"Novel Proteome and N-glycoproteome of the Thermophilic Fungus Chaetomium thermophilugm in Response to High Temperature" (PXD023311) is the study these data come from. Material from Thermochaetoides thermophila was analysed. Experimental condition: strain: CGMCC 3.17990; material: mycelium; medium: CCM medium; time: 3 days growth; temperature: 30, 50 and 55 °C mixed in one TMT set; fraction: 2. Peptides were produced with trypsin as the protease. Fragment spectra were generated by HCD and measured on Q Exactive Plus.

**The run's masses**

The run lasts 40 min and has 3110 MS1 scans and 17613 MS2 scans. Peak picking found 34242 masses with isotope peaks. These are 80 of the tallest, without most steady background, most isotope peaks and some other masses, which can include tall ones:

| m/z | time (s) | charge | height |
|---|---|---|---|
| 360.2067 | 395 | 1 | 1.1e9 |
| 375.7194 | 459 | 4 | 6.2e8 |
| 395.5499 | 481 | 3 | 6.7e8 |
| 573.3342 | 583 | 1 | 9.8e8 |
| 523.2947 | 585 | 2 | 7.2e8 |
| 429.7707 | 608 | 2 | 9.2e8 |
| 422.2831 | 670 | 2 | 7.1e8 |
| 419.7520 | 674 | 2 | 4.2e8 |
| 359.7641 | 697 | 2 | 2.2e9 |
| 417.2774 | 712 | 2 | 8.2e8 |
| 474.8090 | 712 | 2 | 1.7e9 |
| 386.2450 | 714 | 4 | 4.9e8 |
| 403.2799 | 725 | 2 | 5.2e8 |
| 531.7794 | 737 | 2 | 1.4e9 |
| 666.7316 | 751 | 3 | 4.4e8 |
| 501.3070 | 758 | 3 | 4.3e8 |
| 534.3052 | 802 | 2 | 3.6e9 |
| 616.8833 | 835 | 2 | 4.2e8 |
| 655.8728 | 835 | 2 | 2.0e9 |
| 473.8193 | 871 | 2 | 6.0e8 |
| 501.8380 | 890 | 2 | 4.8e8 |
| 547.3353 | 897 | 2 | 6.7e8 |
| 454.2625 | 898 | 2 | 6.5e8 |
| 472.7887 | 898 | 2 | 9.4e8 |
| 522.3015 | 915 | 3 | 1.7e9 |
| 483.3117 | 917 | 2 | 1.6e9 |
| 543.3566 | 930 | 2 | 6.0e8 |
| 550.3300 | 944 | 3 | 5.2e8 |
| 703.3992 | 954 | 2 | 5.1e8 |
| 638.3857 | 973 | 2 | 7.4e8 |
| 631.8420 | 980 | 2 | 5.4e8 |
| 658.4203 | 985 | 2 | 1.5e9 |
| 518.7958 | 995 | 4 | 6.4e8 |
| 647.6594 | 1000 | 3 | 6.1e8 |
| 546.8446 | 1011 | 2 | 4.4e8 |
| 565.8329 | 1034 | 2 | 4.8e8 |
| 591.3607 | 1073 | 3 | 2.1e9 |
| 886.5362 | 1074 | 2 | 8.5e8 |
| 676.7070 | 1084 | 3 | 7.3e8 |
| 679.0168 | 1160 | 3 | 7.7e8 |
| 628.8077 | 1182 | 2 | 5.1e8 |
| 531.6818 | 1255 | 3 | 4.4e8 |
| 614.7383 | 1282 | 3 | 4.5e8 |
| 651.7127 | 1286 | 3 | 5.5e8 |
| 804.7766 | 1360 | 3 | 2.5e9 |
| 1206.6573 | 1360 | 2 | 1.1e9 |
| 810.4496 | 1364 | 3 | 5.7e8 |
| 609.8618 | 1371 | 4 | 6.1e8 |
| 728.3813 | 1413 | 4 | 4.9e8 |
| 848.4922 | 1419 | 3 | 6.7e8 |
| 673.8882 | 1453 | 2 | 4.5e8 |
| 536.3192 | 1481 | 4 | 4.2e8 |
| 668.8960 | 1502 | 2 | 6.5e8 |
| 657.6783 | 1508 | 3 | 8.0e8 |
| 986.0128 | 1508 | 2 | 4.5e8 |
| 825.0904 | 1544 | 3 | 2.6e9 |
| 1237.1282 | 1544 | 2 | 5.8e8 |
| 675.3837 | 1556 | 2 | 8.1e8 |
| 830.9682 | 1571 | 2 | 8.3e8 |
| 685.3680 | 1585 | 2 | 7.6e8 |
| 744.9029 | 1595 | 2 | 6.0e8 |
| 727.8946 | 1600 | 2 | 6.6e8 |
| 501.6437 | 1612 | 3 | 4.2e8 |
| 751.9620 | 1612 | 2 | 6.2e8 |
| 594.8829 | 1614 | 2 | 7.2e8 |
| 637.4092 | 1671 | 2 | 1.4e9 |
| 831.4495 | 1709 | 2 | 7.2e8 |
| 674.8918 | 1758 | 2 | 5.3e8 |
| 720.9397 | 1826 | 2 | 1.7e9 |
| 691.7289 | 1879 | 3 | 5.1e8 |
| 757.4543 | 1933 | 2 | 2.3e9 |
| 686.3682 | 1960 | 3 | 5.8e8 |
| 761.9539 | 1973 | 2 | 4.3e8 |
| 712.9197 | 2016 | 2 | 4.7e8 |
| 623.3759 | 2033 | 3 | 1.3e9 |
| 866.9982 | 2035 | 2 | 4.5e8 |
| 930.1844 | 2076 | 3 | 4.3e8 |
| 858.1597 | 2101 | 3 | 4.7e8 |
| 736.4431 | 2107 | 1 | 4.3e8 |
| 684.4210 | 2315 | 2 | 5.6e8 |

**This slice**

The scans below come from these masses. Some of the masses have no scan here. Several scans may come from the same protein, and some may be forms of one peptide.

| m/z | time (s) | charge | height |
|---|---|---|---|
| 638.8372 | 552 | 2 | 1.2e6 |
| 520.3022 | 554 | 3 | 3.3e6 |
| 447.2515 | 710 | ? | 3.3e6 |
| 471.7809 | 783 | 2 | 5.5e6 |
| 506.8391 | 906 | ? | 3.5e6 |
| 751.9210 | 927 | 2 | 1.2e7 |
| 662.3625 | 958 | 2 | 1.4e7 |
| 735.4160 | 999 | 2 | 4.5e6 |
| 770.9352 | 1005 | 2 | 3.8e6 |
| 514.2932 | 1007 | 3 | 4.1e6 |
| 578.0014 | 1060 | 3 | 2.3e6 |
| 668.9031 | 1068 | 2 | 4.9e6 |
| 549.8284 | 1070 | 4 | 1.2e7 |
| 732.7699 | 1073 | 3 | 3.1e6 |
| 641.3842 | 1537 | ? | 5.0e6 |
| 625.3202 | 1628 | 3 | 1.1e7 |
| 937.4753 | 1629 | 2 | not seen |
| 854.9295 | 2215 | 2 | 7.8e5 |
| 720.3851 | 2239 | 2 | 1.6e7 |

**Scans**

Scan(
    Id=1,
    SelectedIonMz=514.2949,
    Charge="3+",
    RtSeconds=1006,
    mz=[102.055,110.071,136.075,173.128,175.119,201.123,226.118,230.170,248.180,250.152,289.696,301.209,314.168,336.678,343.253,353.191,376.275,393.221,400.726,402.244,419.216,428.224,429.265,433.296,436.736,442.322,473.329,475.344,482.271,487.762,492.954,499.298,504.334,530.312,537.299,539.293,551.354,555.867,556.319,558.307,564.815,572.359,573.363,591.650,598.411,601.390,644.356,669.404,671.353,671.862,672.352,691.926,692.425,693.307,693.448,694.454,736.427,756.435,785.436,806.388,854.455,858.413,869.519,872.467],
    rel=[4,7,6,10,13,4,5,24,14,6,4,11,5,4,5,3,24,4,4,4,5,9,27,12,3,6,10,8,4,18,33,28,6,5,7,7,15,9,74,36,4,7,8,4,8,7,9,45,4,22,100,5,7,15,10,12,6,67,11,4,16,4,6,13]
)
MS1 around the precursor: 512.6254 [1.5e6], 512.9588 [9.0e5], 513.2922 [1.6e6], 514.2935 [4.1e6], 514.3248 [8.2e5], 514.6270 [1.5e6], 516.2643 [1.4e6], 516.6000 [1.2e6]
Leading candidate: [TMT6plex]-AQENISLGPQVR 99%
Source protein: 40S ribosomal protein S14-like protein (CTHT_0071230, G0SFL1, Chaetomium thermophilum)
Annotation: [(102.055, "imm. E"), (173.128, "internal IS-CO"), (175.119, "y1"), (201.123, "internal IS"), (226.118, "internal PQ"), (230.170, "intact tag"), (250.152, "y4²⁺"), (301.209, "b1"), (402.244, "y3"), (429.265, "b2"), (482.271, "y4-NH3"), (499.298, "y4"), (530.312, "a3"), (539.293, "y5-NH3"), (556.319, "y5"), (558.307, "b3"), (644.356, "a4"), (669.404, "y6"), (672.352, "b4"), (756.435, "y7"), (785.436, "b5"), (854.455, "b6-H2O"), (869.519, "y8"), (872.467, "b6")]

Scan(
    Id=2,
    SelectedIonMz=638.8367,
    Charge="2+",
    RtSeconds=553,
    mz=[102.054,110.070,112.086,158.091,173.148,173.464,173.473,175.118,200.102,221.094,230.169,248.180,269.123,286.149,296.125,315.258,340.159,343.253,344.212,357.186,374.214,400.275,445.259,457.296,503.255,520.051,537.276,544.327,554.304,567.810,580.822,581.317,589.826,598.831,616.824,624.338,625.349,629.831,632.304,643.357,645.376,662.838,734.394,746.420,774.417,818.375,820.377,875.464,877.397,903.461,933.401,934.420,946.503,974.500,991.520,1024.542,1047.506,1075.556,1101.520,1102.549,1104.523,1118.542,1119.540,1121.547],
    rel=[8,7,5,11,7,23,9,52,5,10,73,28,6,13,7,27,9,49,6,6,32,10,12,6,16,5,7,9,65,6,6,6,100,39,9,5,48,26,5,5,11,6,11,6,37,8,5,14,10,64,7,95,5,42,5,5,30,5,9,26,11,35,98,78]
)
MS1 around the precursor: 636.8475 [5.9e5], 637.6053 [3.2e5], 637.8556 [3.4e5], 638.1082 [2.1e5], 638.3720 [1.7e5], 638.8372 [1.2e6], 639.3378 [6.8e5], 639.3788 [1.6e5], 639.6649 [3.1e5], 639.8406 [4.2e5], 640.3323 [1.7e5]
Leading candidate: [TMT6plex]-IGGSTEEAQR 99%
Source protein: 2-oxoglutarate reductase (CTHT_0028080, G0S7G7, Chaetomium thermophilum)
Annotation: [(102.054, "imm. E"), (112.086, "imm. R-NH3"), (158.091, "y1-NH3"), (175.118, "y1"), (230.169, "intact tag"), (286.149, "y2-NH3"), (315.258, "a1"), (343.253, "b1"), (357.186, "y3-NH3"), (374.214, "y3"), (400.275, "b2"), (457.296, "b3"), (503.255, "y4"), (544.327, "b4"), (629.831, "prec-H2O²⁺"), (632.304, "y5"), (645.376, "b5"), (746.420, "a6"), (774.417, "b6"), (820.377, "y7"), (875.464, "a7"), (877.397, "y8"), (903.461, "b7"), (934.420, "y9"), (946.503, "a8"), (974.500, "b8"), (1102.549, "b9")]

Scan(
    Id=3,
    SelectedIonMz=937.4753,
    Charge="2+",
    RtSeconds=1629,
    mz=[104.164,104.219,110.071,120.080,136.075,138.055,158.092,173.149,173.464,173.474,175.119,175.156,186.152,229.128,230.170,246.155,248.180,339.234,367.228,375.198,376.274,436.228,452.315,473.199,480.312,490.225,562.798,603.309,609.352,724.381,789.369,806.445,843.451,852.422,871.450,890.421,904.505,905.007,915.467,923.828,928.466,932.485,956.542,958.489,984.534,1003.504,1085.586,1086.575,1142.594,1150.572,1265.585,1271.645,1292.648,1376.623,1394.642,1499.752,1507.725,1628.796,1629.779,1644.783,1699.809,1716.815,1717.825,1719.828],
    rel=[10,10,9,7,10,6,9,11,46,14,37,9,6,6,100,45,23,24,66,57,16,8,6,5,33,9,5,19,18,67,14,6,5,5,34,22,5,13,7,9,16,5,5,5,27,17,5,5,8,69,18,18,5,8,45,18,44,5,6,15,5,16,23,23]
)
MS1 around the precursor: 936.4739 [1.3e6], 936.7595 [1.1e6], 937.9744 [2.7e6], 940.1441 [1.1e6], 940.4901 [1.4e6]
Leading candidate: [TMT6plex]-HIEDFITGEIDEAR 99%
Source protein: Putative paired amphipathic helix protein (CTHT_0054930, G0SBV5, Chaetomium thermophilum)
Annotation: [(110.071, "imm. H"), (120.080, "imm. F"), (158.092, "y1-NH3"), (175.119, "y1"), (229.128, "y2-NH3"), (230.170, "intact tag"), (246.155, "y2"), (339.234, "a1"), (367.228, "b1"), (375.198, "y3"), (452.315, "a2"), (473.199, "y4-NH3"), (480.312, "b2"), (490.225, "y4"), (562.798, "b8-H2O²⁺"), (603.309, "y5"), (609.352, "b3"), (724.381, "b4"), (789.369, "y7"), (843.451, "a5"), (871.450, "b5"), (890.421, "y8"), (928.466, "prec-H2O²⁺"), (956.542, "a6"), (984.534, "b6"), (1003.504, "y9"), (1085.586, "b7"), (1142.594, "b8"), (1150.572, "y10"), (1271.645, "b9"), (1376.623, "y12-H2O"), (1394.642, "y12"), (1499.752, "b11"), (1507.725, "y13"), (1628.796, "b12")]

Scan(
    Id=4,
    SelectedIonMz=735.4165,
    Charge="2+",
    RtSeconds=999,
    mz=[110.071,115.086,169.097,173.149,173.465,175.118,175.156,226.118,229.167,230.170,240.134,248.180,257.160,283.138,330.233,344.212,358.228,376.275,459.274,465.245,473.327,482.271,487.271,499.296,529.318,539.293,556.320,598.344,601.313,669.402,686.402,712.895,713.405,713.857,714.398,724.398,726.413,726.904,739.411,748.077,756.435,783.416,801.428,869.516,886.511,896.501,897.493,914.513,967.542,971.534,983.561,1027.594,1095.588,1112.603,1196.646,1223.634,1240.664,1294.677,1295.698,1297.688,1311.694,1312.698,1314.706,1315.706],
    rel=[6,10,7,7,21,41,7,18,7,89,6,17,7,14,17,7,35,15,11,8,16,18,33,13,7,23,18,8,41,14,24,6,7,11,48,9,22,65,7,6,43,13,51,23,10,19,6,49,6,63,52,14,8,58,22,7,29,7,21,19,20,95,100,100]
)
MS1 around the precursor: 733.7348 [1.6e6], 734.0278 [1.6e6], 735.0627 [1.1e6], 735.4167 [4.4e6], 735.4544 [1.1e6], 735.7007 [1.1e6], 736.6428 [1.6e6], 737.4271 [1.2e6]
Compared with scan 1, the neutral mass is about 71.04 Da lighter. Recurring here: that scan's y1, y4, y5, y6, y7 and y8. Shifted by that mass: scan 1's b2 to 358.228 (b1 here), b3 to 487.271 (b2 here), b4 to 601.313 (b3 here), b5 to 714.398 (b4 here), b6 to 801.428 (b5 here).
Leading candidate: [TMT6plex]-QENISLGPQVR 99%
Source protein: 40S ribosomal protein S14-like protein (CTHT_0071230, G0SFL1, Chaetomium thermophilum)
Annotation: [(175.118, "y1"), (226.118, "internal PQ"), (230.170, "intact tag"), (257.160, "y2-NH3"), (283.138, "internal GPQ"), (330.233, "a1"), (358.228, "b1"), (459.274, "a2"), (482.271, "y4-NH3"), (487.271, "b2"), (499.296, "y4"), (539.293, "y5-NH3"), (556.320, "y5"), (601.313, "b3"), (669.402, "y6"), (686.402, "a4"), (714.398, "b4"), (726.413, "prec-H2O²⁺"), (726.904, "prec-NH3²⁺"), (739.411, "y7-NH3"), (756.435, "y7"), (783.416, "b5-H2O"), (801.428, "b5"), (869.516, "y8"), (896.501, "b6-H2O"), (897.493, "b6-NH3"), (914.513, "b6"), (971.534, "b7"), (983.561, "y9"), (1112.603, "y10"), (1196.646, "b9")]

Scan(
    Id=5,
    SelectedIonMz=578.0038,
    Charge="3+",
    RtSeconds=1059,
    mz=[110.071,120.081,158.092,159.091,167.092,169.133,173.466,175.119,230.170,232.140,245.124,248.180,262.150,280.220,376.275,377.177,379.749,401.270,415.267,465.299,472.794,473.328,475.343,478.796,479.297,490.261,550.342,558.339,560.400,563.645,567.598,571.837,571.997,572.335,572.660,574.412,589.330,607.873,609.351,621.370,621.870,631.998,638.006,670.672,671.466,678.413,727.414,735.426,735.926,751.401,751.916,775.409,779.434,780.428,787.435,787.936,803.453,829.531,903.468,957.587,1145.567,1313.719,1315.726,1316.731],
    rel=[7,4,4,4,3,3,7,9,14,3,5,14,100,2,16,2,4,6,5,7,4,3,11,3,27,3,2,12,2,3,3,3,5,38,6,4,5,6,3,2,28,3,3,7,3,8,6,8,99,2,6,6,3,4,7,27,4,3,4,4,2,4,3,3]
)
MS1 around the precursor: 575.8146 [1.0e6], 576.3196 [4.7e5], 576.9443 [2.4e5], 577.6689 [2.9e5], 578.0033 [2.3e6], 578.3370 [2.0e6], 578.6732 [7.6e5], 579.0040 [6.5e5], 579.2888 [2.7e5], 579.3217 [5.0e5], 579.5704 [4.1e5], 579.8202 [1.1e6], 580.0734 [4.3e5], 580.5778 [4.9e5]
Leading candidate: [TMT6plex]-K[TMT6plex]NGAQWVIDSR 90%
Source protein: Probable quinone oxidoreductase (CTHT_0037650, G0S805, Chaetomium thermophilum)
Annotation: [(158.092, "y1-NH3"), (159.091, "imm. W"), (175.119, "y1"), (230.170, "intact tag"), (245.124, "y2-NH3"), (262.150, "y2"), (377.177, "y3"), (379.749, "b3²⁺"), (415.267, "b4²⁺"), (479.297, "b5²⁺"), (490.261, "y4"), (571.997, "prec-H2O³⁺"), (572.335, "b6²⁺"), (589.330, "y5"), (621.870, "b7²⁺"), (678.413, "b8²⁺"), (727.414, "b9-NH3²⁺"), (735.926, "b9²⁺"), (775.409, "y6"), (829.531, "b4"), (903.468, "y7"), (957.587, "b5"), (1145.567, "y10")]

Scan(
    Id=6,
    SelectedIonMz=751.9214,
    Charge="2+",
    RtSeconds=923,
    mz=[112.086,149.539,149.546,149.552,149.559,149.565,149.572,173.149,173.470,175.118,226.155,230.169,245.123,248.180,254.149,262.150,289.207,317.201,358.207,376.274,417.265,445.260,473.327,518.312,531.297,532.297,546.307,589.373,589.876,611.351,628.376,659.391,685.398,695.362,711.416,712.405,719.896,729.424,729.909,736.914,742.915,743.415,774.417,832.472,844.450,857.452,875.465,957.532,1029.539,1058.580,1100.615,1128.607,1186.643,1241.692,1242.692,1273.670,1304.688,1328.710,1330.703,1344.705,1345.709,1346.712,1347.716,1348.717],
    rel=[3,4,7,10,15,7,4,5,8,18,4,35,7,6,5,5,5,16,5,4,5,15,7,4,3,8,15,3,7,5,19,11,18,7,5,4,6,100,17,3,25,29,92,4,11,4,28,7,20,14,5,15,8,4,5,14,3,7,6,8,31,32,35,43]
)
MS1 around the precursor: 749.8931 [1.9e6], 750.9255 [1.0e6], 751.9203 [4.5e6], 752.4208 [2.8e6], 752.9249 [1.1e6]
Leading candidate: [TMT6plex]-SQTIDTPGVISR 99%
Source protein: Putative paired amphipathic helix protein (CTHT_0054930, G0SBV5, Chaetomium thermophilum)
Annotation: [(112.086, "imm. R-NH3"), (175.118, "y1"), (230.169, "intact tag"), (245.123, "y2-NH3"), (254.149, "internal PGV"), (262.150, "y2"), (289.207, "a1"), (317.201, "b1"), (358.207, "y3-NH3"), (417.265, "a2"), (445.260, "b2"), (518.312, "a3"), (546.307, "b3"), (611.351, "y6-NH3"), (628.376, "y6"), (659.391, "b4"), (711.416, "y7-H2O"), (729.424, "y7"), (742.915, "prec-H2O²⁺"), (743.415, "prec-H2O²⁺ 13C"), (774.417, "b5"), (844.450, "y8"), (857.452, "b6-H2O"), (875.465, "b6"), (957.532, "y9"), (1029.539, "b8"), (1058.580, "y10"), (1100.615, "a9"), (1128.607, "b9"), (1186.643, "y11"), (1241.692, "b10"), (1242.692, "b10 13C"), (1328.710, "b11")]

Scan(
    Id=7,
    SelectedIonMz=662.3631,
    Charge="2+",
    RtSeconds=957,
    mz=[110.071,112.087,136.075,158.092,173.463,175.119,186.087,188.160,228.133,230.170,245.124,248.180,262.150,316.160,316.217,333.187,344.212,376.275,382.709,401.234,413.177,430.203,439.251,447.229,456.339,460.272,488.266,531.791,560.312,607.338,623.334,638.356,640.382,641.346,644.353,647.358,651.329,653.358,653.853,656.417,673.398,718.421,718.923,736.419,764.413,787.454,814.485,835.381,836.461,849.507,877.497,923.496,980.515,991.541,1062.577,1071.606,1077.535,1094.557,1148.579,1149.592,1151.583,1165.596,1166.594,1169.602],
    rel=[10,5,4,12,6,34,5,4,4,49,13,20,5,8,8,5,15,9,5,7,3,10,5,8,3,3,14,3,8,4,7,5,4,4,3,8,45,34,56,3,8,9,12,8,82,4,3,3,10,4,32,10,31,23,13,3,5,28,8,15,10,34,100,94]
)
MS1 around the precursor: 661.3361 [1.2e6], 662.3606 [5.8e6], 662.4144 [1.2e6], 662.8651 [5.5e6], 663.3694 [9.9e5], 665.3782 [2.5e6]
Leading candidate: [TMT6plex]-NGSYLINASR 99%
Source protein: 2-oxoglutarate reductase (CTHT_0028080, G0S7G7, Chaetomium thermophilum)
Annotation: [(112.087, "imm. R-NH3"), (136.075, "imm. Y"), (158.092, "y1-NH3"), (175.119, "y1"), (186.087, "internal NA"), (228.133, "internal IN"), (230.170, "intact tag"), (245.124, "y2-NH3"), (262.150, "y2"), (316.160, "y3-NH3"), (316.217, "a1"), (333.187, "y3"), (344.212, "b1"), (401.234, "b2"), (430.203, "y4-NH3"), (447.229, "y4"), (460.272, "a3"), (488.266, "b3"), (560.312, "y5"), (623.334, "a4"), (651.329, "b4"), (653.358, "prec-H2O²⁺"), (653.853, "prec-NH3²⁺"), (673.398, "y6"), (736.419, "a5"), (764.413, "b5"), (836.461, "y7"), (849.507, "a6"), (877.497, "b6"), (923.496, "y8"), (980.515, "y9"), (991.541, "b7"), (1062.577, "b8")]

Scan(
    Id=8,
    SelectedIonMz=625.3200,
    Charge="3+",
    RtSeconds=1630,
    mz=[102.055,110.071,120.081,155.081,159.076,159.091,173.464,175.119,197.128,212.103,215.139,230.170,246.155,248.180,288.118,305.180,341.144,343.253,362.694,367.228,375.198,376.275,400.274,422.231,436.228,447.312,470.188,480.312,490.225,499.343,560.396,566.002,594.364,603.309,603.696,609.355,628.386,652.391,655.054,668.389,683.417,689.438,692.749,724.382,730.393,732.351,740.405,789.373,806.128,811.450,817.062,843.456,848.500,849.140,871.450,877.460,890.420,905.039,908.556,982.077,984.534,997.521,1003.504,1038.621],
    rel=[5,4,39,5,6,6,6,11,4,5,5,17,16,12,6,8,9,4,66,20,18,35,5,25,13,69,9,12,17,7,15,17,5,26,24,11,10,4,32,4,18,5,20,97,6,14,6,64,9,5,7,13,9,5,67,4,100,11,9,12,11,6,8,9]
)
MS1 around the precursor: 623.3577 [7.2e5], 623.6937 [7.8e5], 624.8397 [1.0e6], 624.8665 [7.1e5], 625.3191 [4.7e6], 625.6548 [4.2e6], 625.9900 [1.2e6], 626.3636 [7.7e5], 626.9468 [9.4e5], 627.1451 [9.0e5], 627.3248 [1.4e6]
The same neutral mass as scan 3, in a different charge state and at about the same time. Shared peaks include that scan's y1, y2, y3, y4, y5, y7, y8 and y9.
Leading candidate: [TMT6plex]-HIEDFITGEIDEAR 99%
Source protein: Putative paired amphipathic helix protein (CTHT_0054930, G0SBV5, Chaetomium thermophilum)
Annotation: [(102.055, "imm. E"), (110.071, "imm. H"), (120.081, "imm. F"), (159.076, "internal TG"), (175.119, "y1"), (197.128, "internal IT-H2O"), (215.139, "internal IT"), (230.170, "intact tag"), (246.155, "y2"), (288.118, "internal TGE"), (305.180, "b3²⁺"), (362.694, "b4²⁺"), (367.228, "b1"), (375.198, "y3"), (436.228, "b5²⁺"), (480.312, "b2"), (490.225, "y4"), (603.309, "y5"), (609.355, "b3"), (724.382, "b4"), (732.351, "y6"), (789.373, "y7"), (843.456, "a5"), (871.450, "b5"), (890.420, "y8"), (984.534, "b6"), (1003.504, "y9")]

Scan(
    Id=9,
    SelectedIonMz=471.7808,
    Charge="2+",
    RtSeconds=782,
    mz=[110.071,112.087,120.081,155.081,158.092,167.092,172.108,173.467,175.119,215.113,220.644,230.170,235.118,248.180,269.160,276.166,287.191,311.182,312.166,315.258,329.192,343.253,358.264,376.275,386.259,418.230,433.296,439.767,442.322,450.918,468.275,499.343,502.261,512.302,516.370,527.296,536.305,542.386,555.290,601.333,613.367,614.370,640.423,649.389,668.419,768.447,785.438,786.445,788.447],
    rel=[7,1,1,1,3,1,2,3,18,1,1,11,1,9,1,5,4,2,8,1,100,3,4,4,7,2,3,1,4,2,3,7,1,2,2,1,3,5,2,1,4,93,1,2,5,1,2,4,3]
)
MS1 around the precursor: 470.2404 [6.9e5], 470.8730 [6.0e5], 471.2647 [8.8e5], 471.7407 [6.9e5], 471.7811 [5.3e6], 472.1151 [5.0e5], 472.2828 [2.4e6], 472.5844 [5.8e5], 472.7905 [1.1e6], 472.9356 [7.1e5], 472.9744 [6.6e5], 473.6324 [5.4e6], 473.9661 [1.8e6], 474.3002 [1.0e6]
Leading candidate: [TMT6plex]-GVLDPGR 60%
Source protein: Putative paired amphipathic helix protein (CTHT_0054930, G0SBV5, Chaetomium thermophilum), if the peptide is right
Annotation: [(112.087, "imm. R-NH3"), (155.081, "internal PG"), (158.092, "y1-NH3"), (175.119, "y1"), (215.113, "y2-NH3"), (230.170, "intact tag"), (287.191, "b1"), (311.182, "y3-H2O"), (312.166, "y3-NH3"), (329.192, "y3"), (358.264, "a2"), (386.259, "b2"), (499.343, "b3"), (614.370, "b4"), (768.447, "b6")]

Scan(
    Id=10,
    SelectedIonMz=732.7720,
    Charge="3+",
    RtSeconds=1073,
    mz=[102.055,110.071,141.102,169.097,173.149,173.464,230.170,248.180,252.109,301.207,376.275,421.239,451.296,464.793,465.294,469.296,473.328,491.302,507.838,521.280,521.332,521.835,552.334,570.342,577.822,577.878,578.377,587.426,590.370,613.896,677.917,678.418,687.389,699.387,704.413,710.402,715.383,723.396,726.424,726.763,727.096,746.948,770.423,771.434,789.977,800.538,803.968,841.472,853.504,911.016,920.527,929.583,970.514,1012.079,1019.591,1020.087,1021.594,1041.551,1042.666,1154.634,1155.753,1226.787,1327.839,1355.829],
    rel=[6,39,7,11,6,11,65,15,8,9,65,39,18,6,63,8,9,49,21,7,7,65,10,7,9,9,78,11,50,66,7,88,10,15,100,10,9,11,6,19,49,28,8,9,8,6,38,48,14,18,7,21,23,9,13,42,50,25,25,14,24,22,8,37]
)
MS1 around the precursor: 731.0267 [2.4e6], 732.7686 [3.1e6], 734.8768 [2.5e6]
Leading candidate: [TMT6plex]-K[TMT6plex]VNEILAEHNVDK[TMT6plex] 99%
Source protein: 2-oxoglutarate reductase (CTHT_0028080, G0S7G7, Chaetomium thermophilum)
Annotation: [(102.055, "imm. E"), (110.071, "imm. H"), (230.170, "intact tag"), (252.109, "internal HN"), (376.275, "y1"), (421.239, "y5²⁺"), (465.294, "b4²⁺"), (491.302, "y2"), (521.280, "y7²⁺"), (521.835, "b5²⁺"), (577.822, "y8²⁺"), (578.377, "b6²⁺"), (587.426, "b1"), (590.370, "y3"), (613.896, "b7²⁺"), (678.418, "b8²⁺"), (687.389, "y4-NH3"), (704.413, "y4"), (726.763, "prec-H2O³⁺"), (727.096, "prec-NH3³⁺"), (746.948, "b9²⁺"), (800.538, "b3"), (803.968, "b10²⁺"), (841.472, "y5"), (853.504, "b11²⁺"), (911.016, "b12²⁺"), (929.583, "b4"), (970.514, "y6"), (1041.551, "y7"), (1042.666, "b5"), (1154.634, "y8"), (1155.753, "b6"), (1226.787, "b7"), (1327.839, "a8"), (1355.829, "b8")]

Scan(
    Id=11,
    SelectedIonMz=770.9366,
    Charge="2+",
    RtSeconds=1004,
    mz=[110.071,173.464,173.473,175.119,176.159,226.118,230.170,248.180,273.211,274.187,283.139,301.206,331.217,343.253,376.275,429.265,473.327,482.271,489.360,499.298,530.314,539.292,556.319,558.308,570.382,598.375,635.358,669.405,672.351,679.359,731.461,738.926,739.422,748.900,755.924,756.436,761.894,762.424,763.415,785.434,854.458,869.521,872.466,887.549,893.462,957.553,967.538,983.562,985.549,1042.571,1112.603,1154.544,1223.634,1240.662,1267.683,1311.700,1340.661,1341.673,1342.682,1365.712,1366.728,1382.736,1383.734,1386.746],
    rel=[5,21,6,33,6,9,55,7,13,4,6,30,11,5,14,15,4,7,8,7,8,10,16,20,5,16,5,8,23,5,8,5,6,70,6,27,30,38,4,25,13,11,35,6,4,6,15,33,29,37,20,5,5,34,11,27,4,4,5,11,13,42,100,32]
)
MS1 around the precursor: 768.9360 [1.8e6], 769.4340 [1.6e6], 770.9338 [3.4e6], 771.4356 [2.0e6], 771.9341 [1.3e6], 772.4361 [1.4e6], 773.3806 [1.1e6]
Same neutral mass as scan 1, in a different charge state and at about the same time. Recurring here: scan 1's b5, b6, y1, y4, y5, y6, y7 and y8.
Leading candidate: [TMT6plex]-AQENISLGPQVR 99%
Source protein: 40S ribosomal protein S14-like protein (CTHT_0071230, G0SFL1, Chaetomium thermophilum)
Annotation: [(175.119, "y1"), (226.118, "internal PQ"), (230.170, "intact tag"), (273.211, "a1"), (274.187, "y2"), (283.139, "internal GPQ"), (301.206, "b1"), (429.265, "b2"), (482.271, "y4-NH3"), (499.298, "y4"), (530.314, "a3"), (539.292, "y5-NH3"), (556.319, "y5"), (558.308, "b3"), (669.405, "y6"), (672.351, "b4"), (756.436, "y7"), (762.424, "prec-NH3²⁺"), (785.434, "b5"), (854.458, "b6-H2O"), (869.521, "y8"), (872.466, "b6"), (957.553, "a7"), (967.538, "b7-H2O"), (983.562, "y9"), (985.549, "b7"), (1042.571, "b8"), (1112.603, "y10"), (1223.634, "y11-NH3"), (1240.662, "y11"), (1267.683, "b10")]

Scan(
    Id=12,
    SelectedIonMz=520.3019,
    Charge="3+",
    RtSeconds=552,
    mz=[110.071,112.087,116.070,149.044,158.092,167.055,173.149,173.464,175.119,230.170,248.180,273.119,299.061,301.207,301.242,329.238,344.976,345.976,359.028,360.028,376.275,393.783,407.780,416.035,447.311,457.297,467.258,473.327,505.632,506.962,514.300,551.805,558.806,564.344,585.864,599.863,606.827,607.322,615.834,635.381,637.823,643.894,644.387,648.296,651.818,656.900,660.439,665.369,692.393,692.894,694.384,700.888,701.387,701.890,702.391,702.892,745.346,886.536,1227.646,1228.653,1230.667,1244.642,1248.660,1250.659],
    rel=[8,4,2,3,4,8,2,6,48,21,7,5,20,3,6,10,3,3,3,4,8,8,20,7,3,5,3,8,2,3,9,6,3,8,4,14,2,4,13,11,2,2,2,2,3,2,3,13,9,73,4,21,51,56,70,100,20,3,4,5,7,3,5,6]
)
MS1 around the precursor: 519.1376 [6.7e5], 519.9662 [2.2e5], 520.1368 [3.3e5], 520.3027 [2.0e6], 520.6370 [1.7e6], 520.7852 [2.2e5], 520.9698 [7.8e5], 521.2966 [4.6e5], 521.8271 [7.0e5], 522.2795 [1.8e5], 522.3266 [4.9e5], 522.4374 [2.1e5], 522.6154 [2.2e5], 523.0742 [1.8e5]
Leading candidate: [TMT6plex]-VQK[TMT6plex]PESAADR 99%
Source protein: Putative U4/U6 small nuclear ribonucleoprotein (CTHT_0002950, G0RZH2, Chaetomium thermophilum)
Annotation: [(112.087, "imm. R-NH3"), (158.092, "y1-NH3"), (175.119, "y1"), (230.170, "intact tag"), (273.119, "y2-NH3"), (301.242, "a1"), (329.238, "b1"), (407.780, "b3²⁺"), (457.297, "b2"), (514.300, "prec-H2O³⁺"), (551.805, "y8²⁺"), (564.344, "b6²⁺"), (599.863, "b7²⁺"), (606.827, "y9-H2O²⁺"), (607.322, "y9-NH3²⁺"), (615.834, "y9²⁺"), (635.381, "b8²⁺"), (648.296, "y6"), (692.894, "b9²⁺"), (745.346, "y7"), (1230.667, "y9")]

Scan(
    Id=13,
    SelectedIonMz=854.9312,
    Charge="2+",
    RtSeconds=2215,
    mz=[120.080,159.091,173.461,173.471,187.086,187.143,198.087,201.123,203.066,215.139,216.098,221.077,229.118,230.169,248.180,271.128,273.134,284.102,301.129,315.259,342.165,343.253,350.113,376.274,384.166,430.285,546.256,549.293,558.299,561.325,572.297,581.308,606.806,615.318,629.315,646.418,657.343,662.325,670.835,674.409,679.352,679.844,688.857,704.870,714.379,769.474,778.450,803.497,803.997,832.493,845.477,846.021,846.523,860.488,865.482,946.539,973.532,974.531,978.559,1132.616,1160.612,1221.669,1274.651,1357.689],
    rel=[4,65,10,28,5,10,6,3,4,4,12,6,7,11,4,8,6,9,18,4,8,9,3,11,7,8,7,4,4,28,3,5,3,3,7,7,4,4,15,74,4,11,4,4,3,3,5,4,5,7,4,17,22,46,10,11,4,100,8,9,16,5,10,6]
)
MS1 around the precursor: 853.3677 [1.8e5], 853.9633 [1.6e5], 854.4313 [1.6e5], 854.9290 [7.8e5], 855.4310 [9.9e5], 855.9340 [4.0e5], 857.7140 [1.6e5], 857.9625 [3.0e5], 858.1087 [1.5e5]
Leading candidate: [TMT6plex]-ISMLWNWNTIDS 99%
Source protein: Copper transport protein (CTHT_0071990, G0SFS9, Chaetomium thermophilum)
Annotation: [(159.091, "imm. W"), (187.143, "internal TI-CO"), (198.087, "internal NT-H2O"), (201.123, "internal ID-CO"), (203.066, "y2-H2O"), (215.139, "internal TI"), (216.098, "internal NT"), (221.077, "y2"), (229.118, "internal ID"), (230.169, "intact tag"), (273.134, "internal WN-CO"), (301.129, "internal WN"), (315.259, "a1"), (343.253, "b1"), (430.285, "b2"), (561.325, "b3"), (646.418, "a4"), (674.409, "b4"), (832.493, "a5"), (860.488, "b5"), (946.539, "a6"), (974.531, "b6"), (1132.616, "a7"), (1160.612, "b7"), (1274.651, "b8"), (1357.689, "b9-H2O")]

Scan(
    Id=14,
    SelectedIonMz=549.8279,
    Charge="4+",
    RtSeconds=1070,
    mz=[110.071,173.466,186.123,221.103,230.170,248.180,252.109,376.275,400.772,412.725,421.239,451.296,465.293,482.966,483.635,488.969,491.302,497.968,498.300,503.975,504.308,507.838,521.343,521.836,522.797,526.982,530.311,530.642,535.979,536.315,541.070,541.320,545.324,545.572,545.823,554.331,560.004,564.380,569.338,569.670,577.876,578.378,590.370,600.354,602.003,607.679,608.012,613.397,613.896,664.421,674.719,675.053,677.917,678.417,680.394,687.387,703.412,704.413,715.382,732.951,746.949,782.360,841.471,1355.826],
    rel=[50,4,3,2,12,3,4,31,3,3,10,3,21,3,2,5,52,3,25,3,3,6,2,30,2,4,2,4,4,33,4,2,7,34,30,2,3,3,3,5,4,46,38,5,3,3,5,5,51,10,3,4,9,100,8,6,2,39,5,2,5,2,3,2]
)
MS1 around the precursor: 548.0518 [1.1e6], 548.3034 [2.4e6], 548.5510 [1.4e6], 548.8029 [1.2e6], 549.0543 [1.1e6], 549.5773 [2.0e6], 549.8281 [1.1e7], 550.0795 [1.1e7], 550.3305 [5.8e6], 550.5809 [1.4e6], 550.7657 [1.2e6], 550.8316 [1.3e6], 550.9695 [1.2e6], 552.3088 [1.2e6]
The same neutral mass as scan 10, in a different charge state and at about the same time. Shared peaks include scan 10's b8²⁺, b9²⁺, y1, y2, y3, y4, y5 and y5²⁺.
Leading candidate: [TMT6plex]-K[TMT6plex]VNEILAEHNVDK[TMT6plex] 99%
Source protein: 2-oxoglutarate reductase (CTHT_0028080, G0S7G7, Chaetomium thermophilum)
Annotation: [(110.071, "imm. H"), (230.170, "intact tag"), (252.109, "internal HN"), (376.275, "y1"), (400.772, "b3²⁺"), (412.725, "y5-NH3²⁺"), (421.239, "y5²⁺"), (465.293, "b4²⁺"), (491.302, "y2"), (498.300, "b9³⁺"), (521.836, "b5²⁺"), (536.315, "b10³⁺"), (545.324, "prec-H2O⁴⁺"), (545.572, "prec-NH3⁴⁺"), (545.823, "prec-NH3⁴⁺ 13C"), (569.338, "b11³⁺"), (569.670, "b11³⁺ 13C"), (578.378, "b6²⁺"), (590.370, "y3"), (607.679, "b12³⁺"), (608.012, "b12³⁺ 13C"), (613.896, "b7²⁺"), (678.417, "b8²⁺"), (687.387, "y4-NH3"), (704.413, "y4"), (746.949, "b9²⁺"), (841.471, "y5"), (1355.826, "b8")]

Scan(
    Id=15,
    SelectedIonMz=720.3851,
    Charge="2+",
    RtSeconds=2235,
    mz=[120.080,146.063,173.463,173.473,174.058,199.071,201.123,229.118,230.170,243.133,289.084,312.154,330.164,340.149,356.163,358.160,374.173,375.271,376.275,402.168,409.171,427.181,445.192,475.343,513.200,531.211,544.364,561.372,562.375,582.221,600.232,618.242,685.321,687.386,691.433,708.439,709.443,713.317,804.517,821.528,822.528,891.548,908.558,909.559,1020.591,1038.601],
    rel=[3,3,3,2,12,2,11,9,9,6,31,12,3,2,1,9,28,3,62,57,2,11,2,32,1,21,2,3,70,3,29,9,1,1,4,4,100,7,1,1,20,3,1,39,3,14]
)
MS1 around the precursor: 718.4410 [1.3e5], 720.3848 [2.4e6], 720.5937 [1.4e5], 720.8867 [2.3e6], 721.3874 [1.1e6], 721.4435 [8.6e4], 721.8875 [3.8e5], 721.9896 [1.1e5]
Leading candidate: [Acetyl]-MDLESLFSVK[TMT6plex] 99%
Source protein: Reductase-like protein (CTHT_0051580, G0SDF3, Chaetomium thermophilum)
Annotation: [(120.080, "imm. F"), (146.063, "a1"), (174.058, "b1"), (201.123, "internal SL"), (229.118, "internal DL"), (230.170, "intact tag"), (243.133, "internal LE"), (289.084, "b2"), (312.154, "internal LES-H2O"), (330.164, "internal LES"), (340.149, "internal DLE-H2O"), (358.160, "internal DLE"), (374.173, "a3"), (376.275, "y1"), (402.168, "b3"), (445.192, "internal DLES"), (475.343, "y2"), (513.200, "b4-H2O"), (531.211, "b4"), (544.364, "y3-H2O"), (562.375, "y3"), (600.232, "b5-H2O"), (618.242, "b5"), (691.433, "y4-H2O"), (709.443, "y4"), (713.317, "b6-H2O"), (804.517, "y5-H2O"), (822.528, "y5"), (891.548, "y6-H2O"), (909.559, "y6"), (1020.591, "y7-H2O"), (1038.601, "y7")]

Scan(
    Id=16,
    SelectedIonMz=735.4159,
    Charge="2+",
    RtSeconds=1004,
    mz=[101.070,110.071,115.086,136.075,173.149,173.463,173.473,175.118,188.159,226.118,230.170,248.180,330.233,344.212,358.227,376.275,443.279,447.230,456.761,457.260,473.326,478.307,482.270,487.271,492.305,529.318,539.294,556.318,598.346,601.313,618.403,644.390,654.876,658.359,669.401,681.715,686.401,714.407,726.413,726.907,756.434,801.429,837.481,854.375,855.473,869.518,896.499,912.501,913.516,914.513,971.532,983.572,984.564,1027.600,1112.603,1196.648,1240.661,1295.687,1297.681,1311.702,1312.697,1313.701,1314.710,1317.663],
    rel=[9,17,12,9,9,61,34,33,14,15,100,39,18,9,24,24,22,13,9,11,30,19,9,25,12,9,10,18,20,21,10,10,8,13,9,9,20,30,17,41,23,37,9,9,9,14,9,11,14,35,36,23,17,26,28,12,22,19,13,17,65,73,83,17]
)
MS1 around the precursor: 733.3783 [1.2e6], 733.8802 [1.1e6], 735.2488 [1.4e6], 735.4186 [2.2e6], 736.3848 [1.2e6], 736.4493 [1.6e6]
The same precursor as scan 4 and at about the same time. Recurring here: that scan's b7, b9, y1, y5, y6, y7, y8 and y10.
Leading candidate: [TMT6plex]-QENISLGPQVR 99%
Source protein: 40S ribosomal protein S14-like protein (CTHT_0071230, G0SFL1, Chaetomium thermophilum)
Annotation: [(101.070, "imm. Q"), (175.118, "y1"), (230.170, "intact tag"), (330.233, "a1"), (358.227, "b1"), (482.270, "y4-NH3"), (487.271, "b2"), (539.294, "y5-NH3"), (556.318, "y5"), (601.313, "b3"), (669.401, "y6"), (726.413, "prec-H2O²⁺"), (726.907, "prec-NH3²⁺"), (756.434, "y7"), (801.429, "b5"), (869.518, "y8"), (896.499, "b6-H2O"), (914.513, "b6"), (971.532, "b7"), (1112.603, "y10"), (1196.648, "b9")]

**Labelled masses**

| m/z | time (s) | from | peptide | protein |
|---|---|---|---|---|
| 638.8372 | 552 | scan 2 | [TMT6plex]-IGGSTEEAQR | 2-oxoglutarate reductase (G0S7G7) |
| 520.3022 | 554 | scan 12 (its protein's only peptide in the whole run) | [TMT6plex]-VQK[TMT6plex]PESAADR | Putative U4/U6 small nuclear ribonucleoprotein (G0RZH2) (rests on one peptide) |
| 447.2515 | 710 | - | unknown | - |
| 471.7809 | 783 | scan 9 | [TMT6plex]-GVLDPGR (uncertain) | Putative paired amphipathic helix protein (G0SBV5), if the peptide is right |
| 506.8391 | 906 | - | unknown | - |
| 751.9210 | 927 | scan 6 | [TMT6plex]-SQTIDTPGVISR | Putative paired amphipathic helix protein (G0SBV5) |
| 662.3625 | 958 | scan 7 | [TMT6plex]-NGSYLINASR | 2-oxoglutarate reductase (G0S7G7) |
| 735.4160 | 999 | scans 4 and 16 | [TMT6plex]-QENISLGPQVR | 40S ribosomal protein S14-like protein (G0SFL1) |
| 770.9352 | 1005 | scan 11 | [TMT6plex]-AQENISLGPQVR | 40S ribosomal protein S14-like protein (G0SFL1) |
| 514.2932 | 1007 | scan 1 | [TMT6plex]-AQENISLGPQVR | 40S ribosomal protein S14-like protein (G0SFL1) |
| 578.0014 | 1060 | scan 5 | [TMT6plex]-K[TMT6plex]NGAQWVIDSR | Probable quinone oxidoreductase (G0S805) |
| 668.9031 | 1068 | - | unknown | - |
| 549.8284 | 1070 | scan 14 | [TMT6plex]-K[TMT6plex]VNEILAEHNVDK[TMT6plex] | 2-oxoglutarate reductase (G0S7G7) |
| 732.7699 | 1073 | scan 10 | [TMT6plex]-K[TMT6plex]VNEILAEHNVDK[TMT6plex] | 2-oxoglutarate reductase (G0S7G7) |
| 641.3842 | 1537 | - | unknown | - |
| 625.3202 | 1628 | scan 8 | [TMT6plex]-HIEDFITGEIDEAR | Putative paired amphipathic helix protein (G0SBV5) |
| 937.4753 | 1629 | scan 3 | [TMT6plex]-HIEDFITGEIDEAR | Putative paired amphipathic helix protein (G0SBV5) |
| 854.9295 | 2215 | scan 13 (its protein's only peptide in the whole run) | [TMT6plex]-ISMLWNWNTIDS | Copper transport protein (G0SFS9) (rests on one peptide) |
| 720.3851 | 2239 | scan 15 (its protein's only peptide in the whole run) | [Acetyl]-MDLESLFSVK[TMT6plex] | Reductase-like protein (G0SDF3) (rests on one peptide) |

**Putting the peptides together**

- Scans 1, 4, 11 and 16: 2 peptides of 40S ribosomal protein S14-like protein (CTHT_0071230, G0SFL1, Chaetomium thermophilum). These scans cover residues 10-21 of its 150 residues.
- Scans 2, 7, 10 and 14: 3 peptides of 2-oxoglutarate reductase (CTHT_0028080, G0S7G7, Chaetomium thermophilum). These scans cover residues 285-294, 354-363 and 419-431 of its 475 residues.
- Scans 3, 6 and 8: 2 peptides of Putative paired amphipathic helix protein (CTHT_0054930, G0SBV5, Chaetomium thermophilum). These scans cover residues 489-500 and 1437-1450 of its 1974 residues. Scan 9 may belong here too.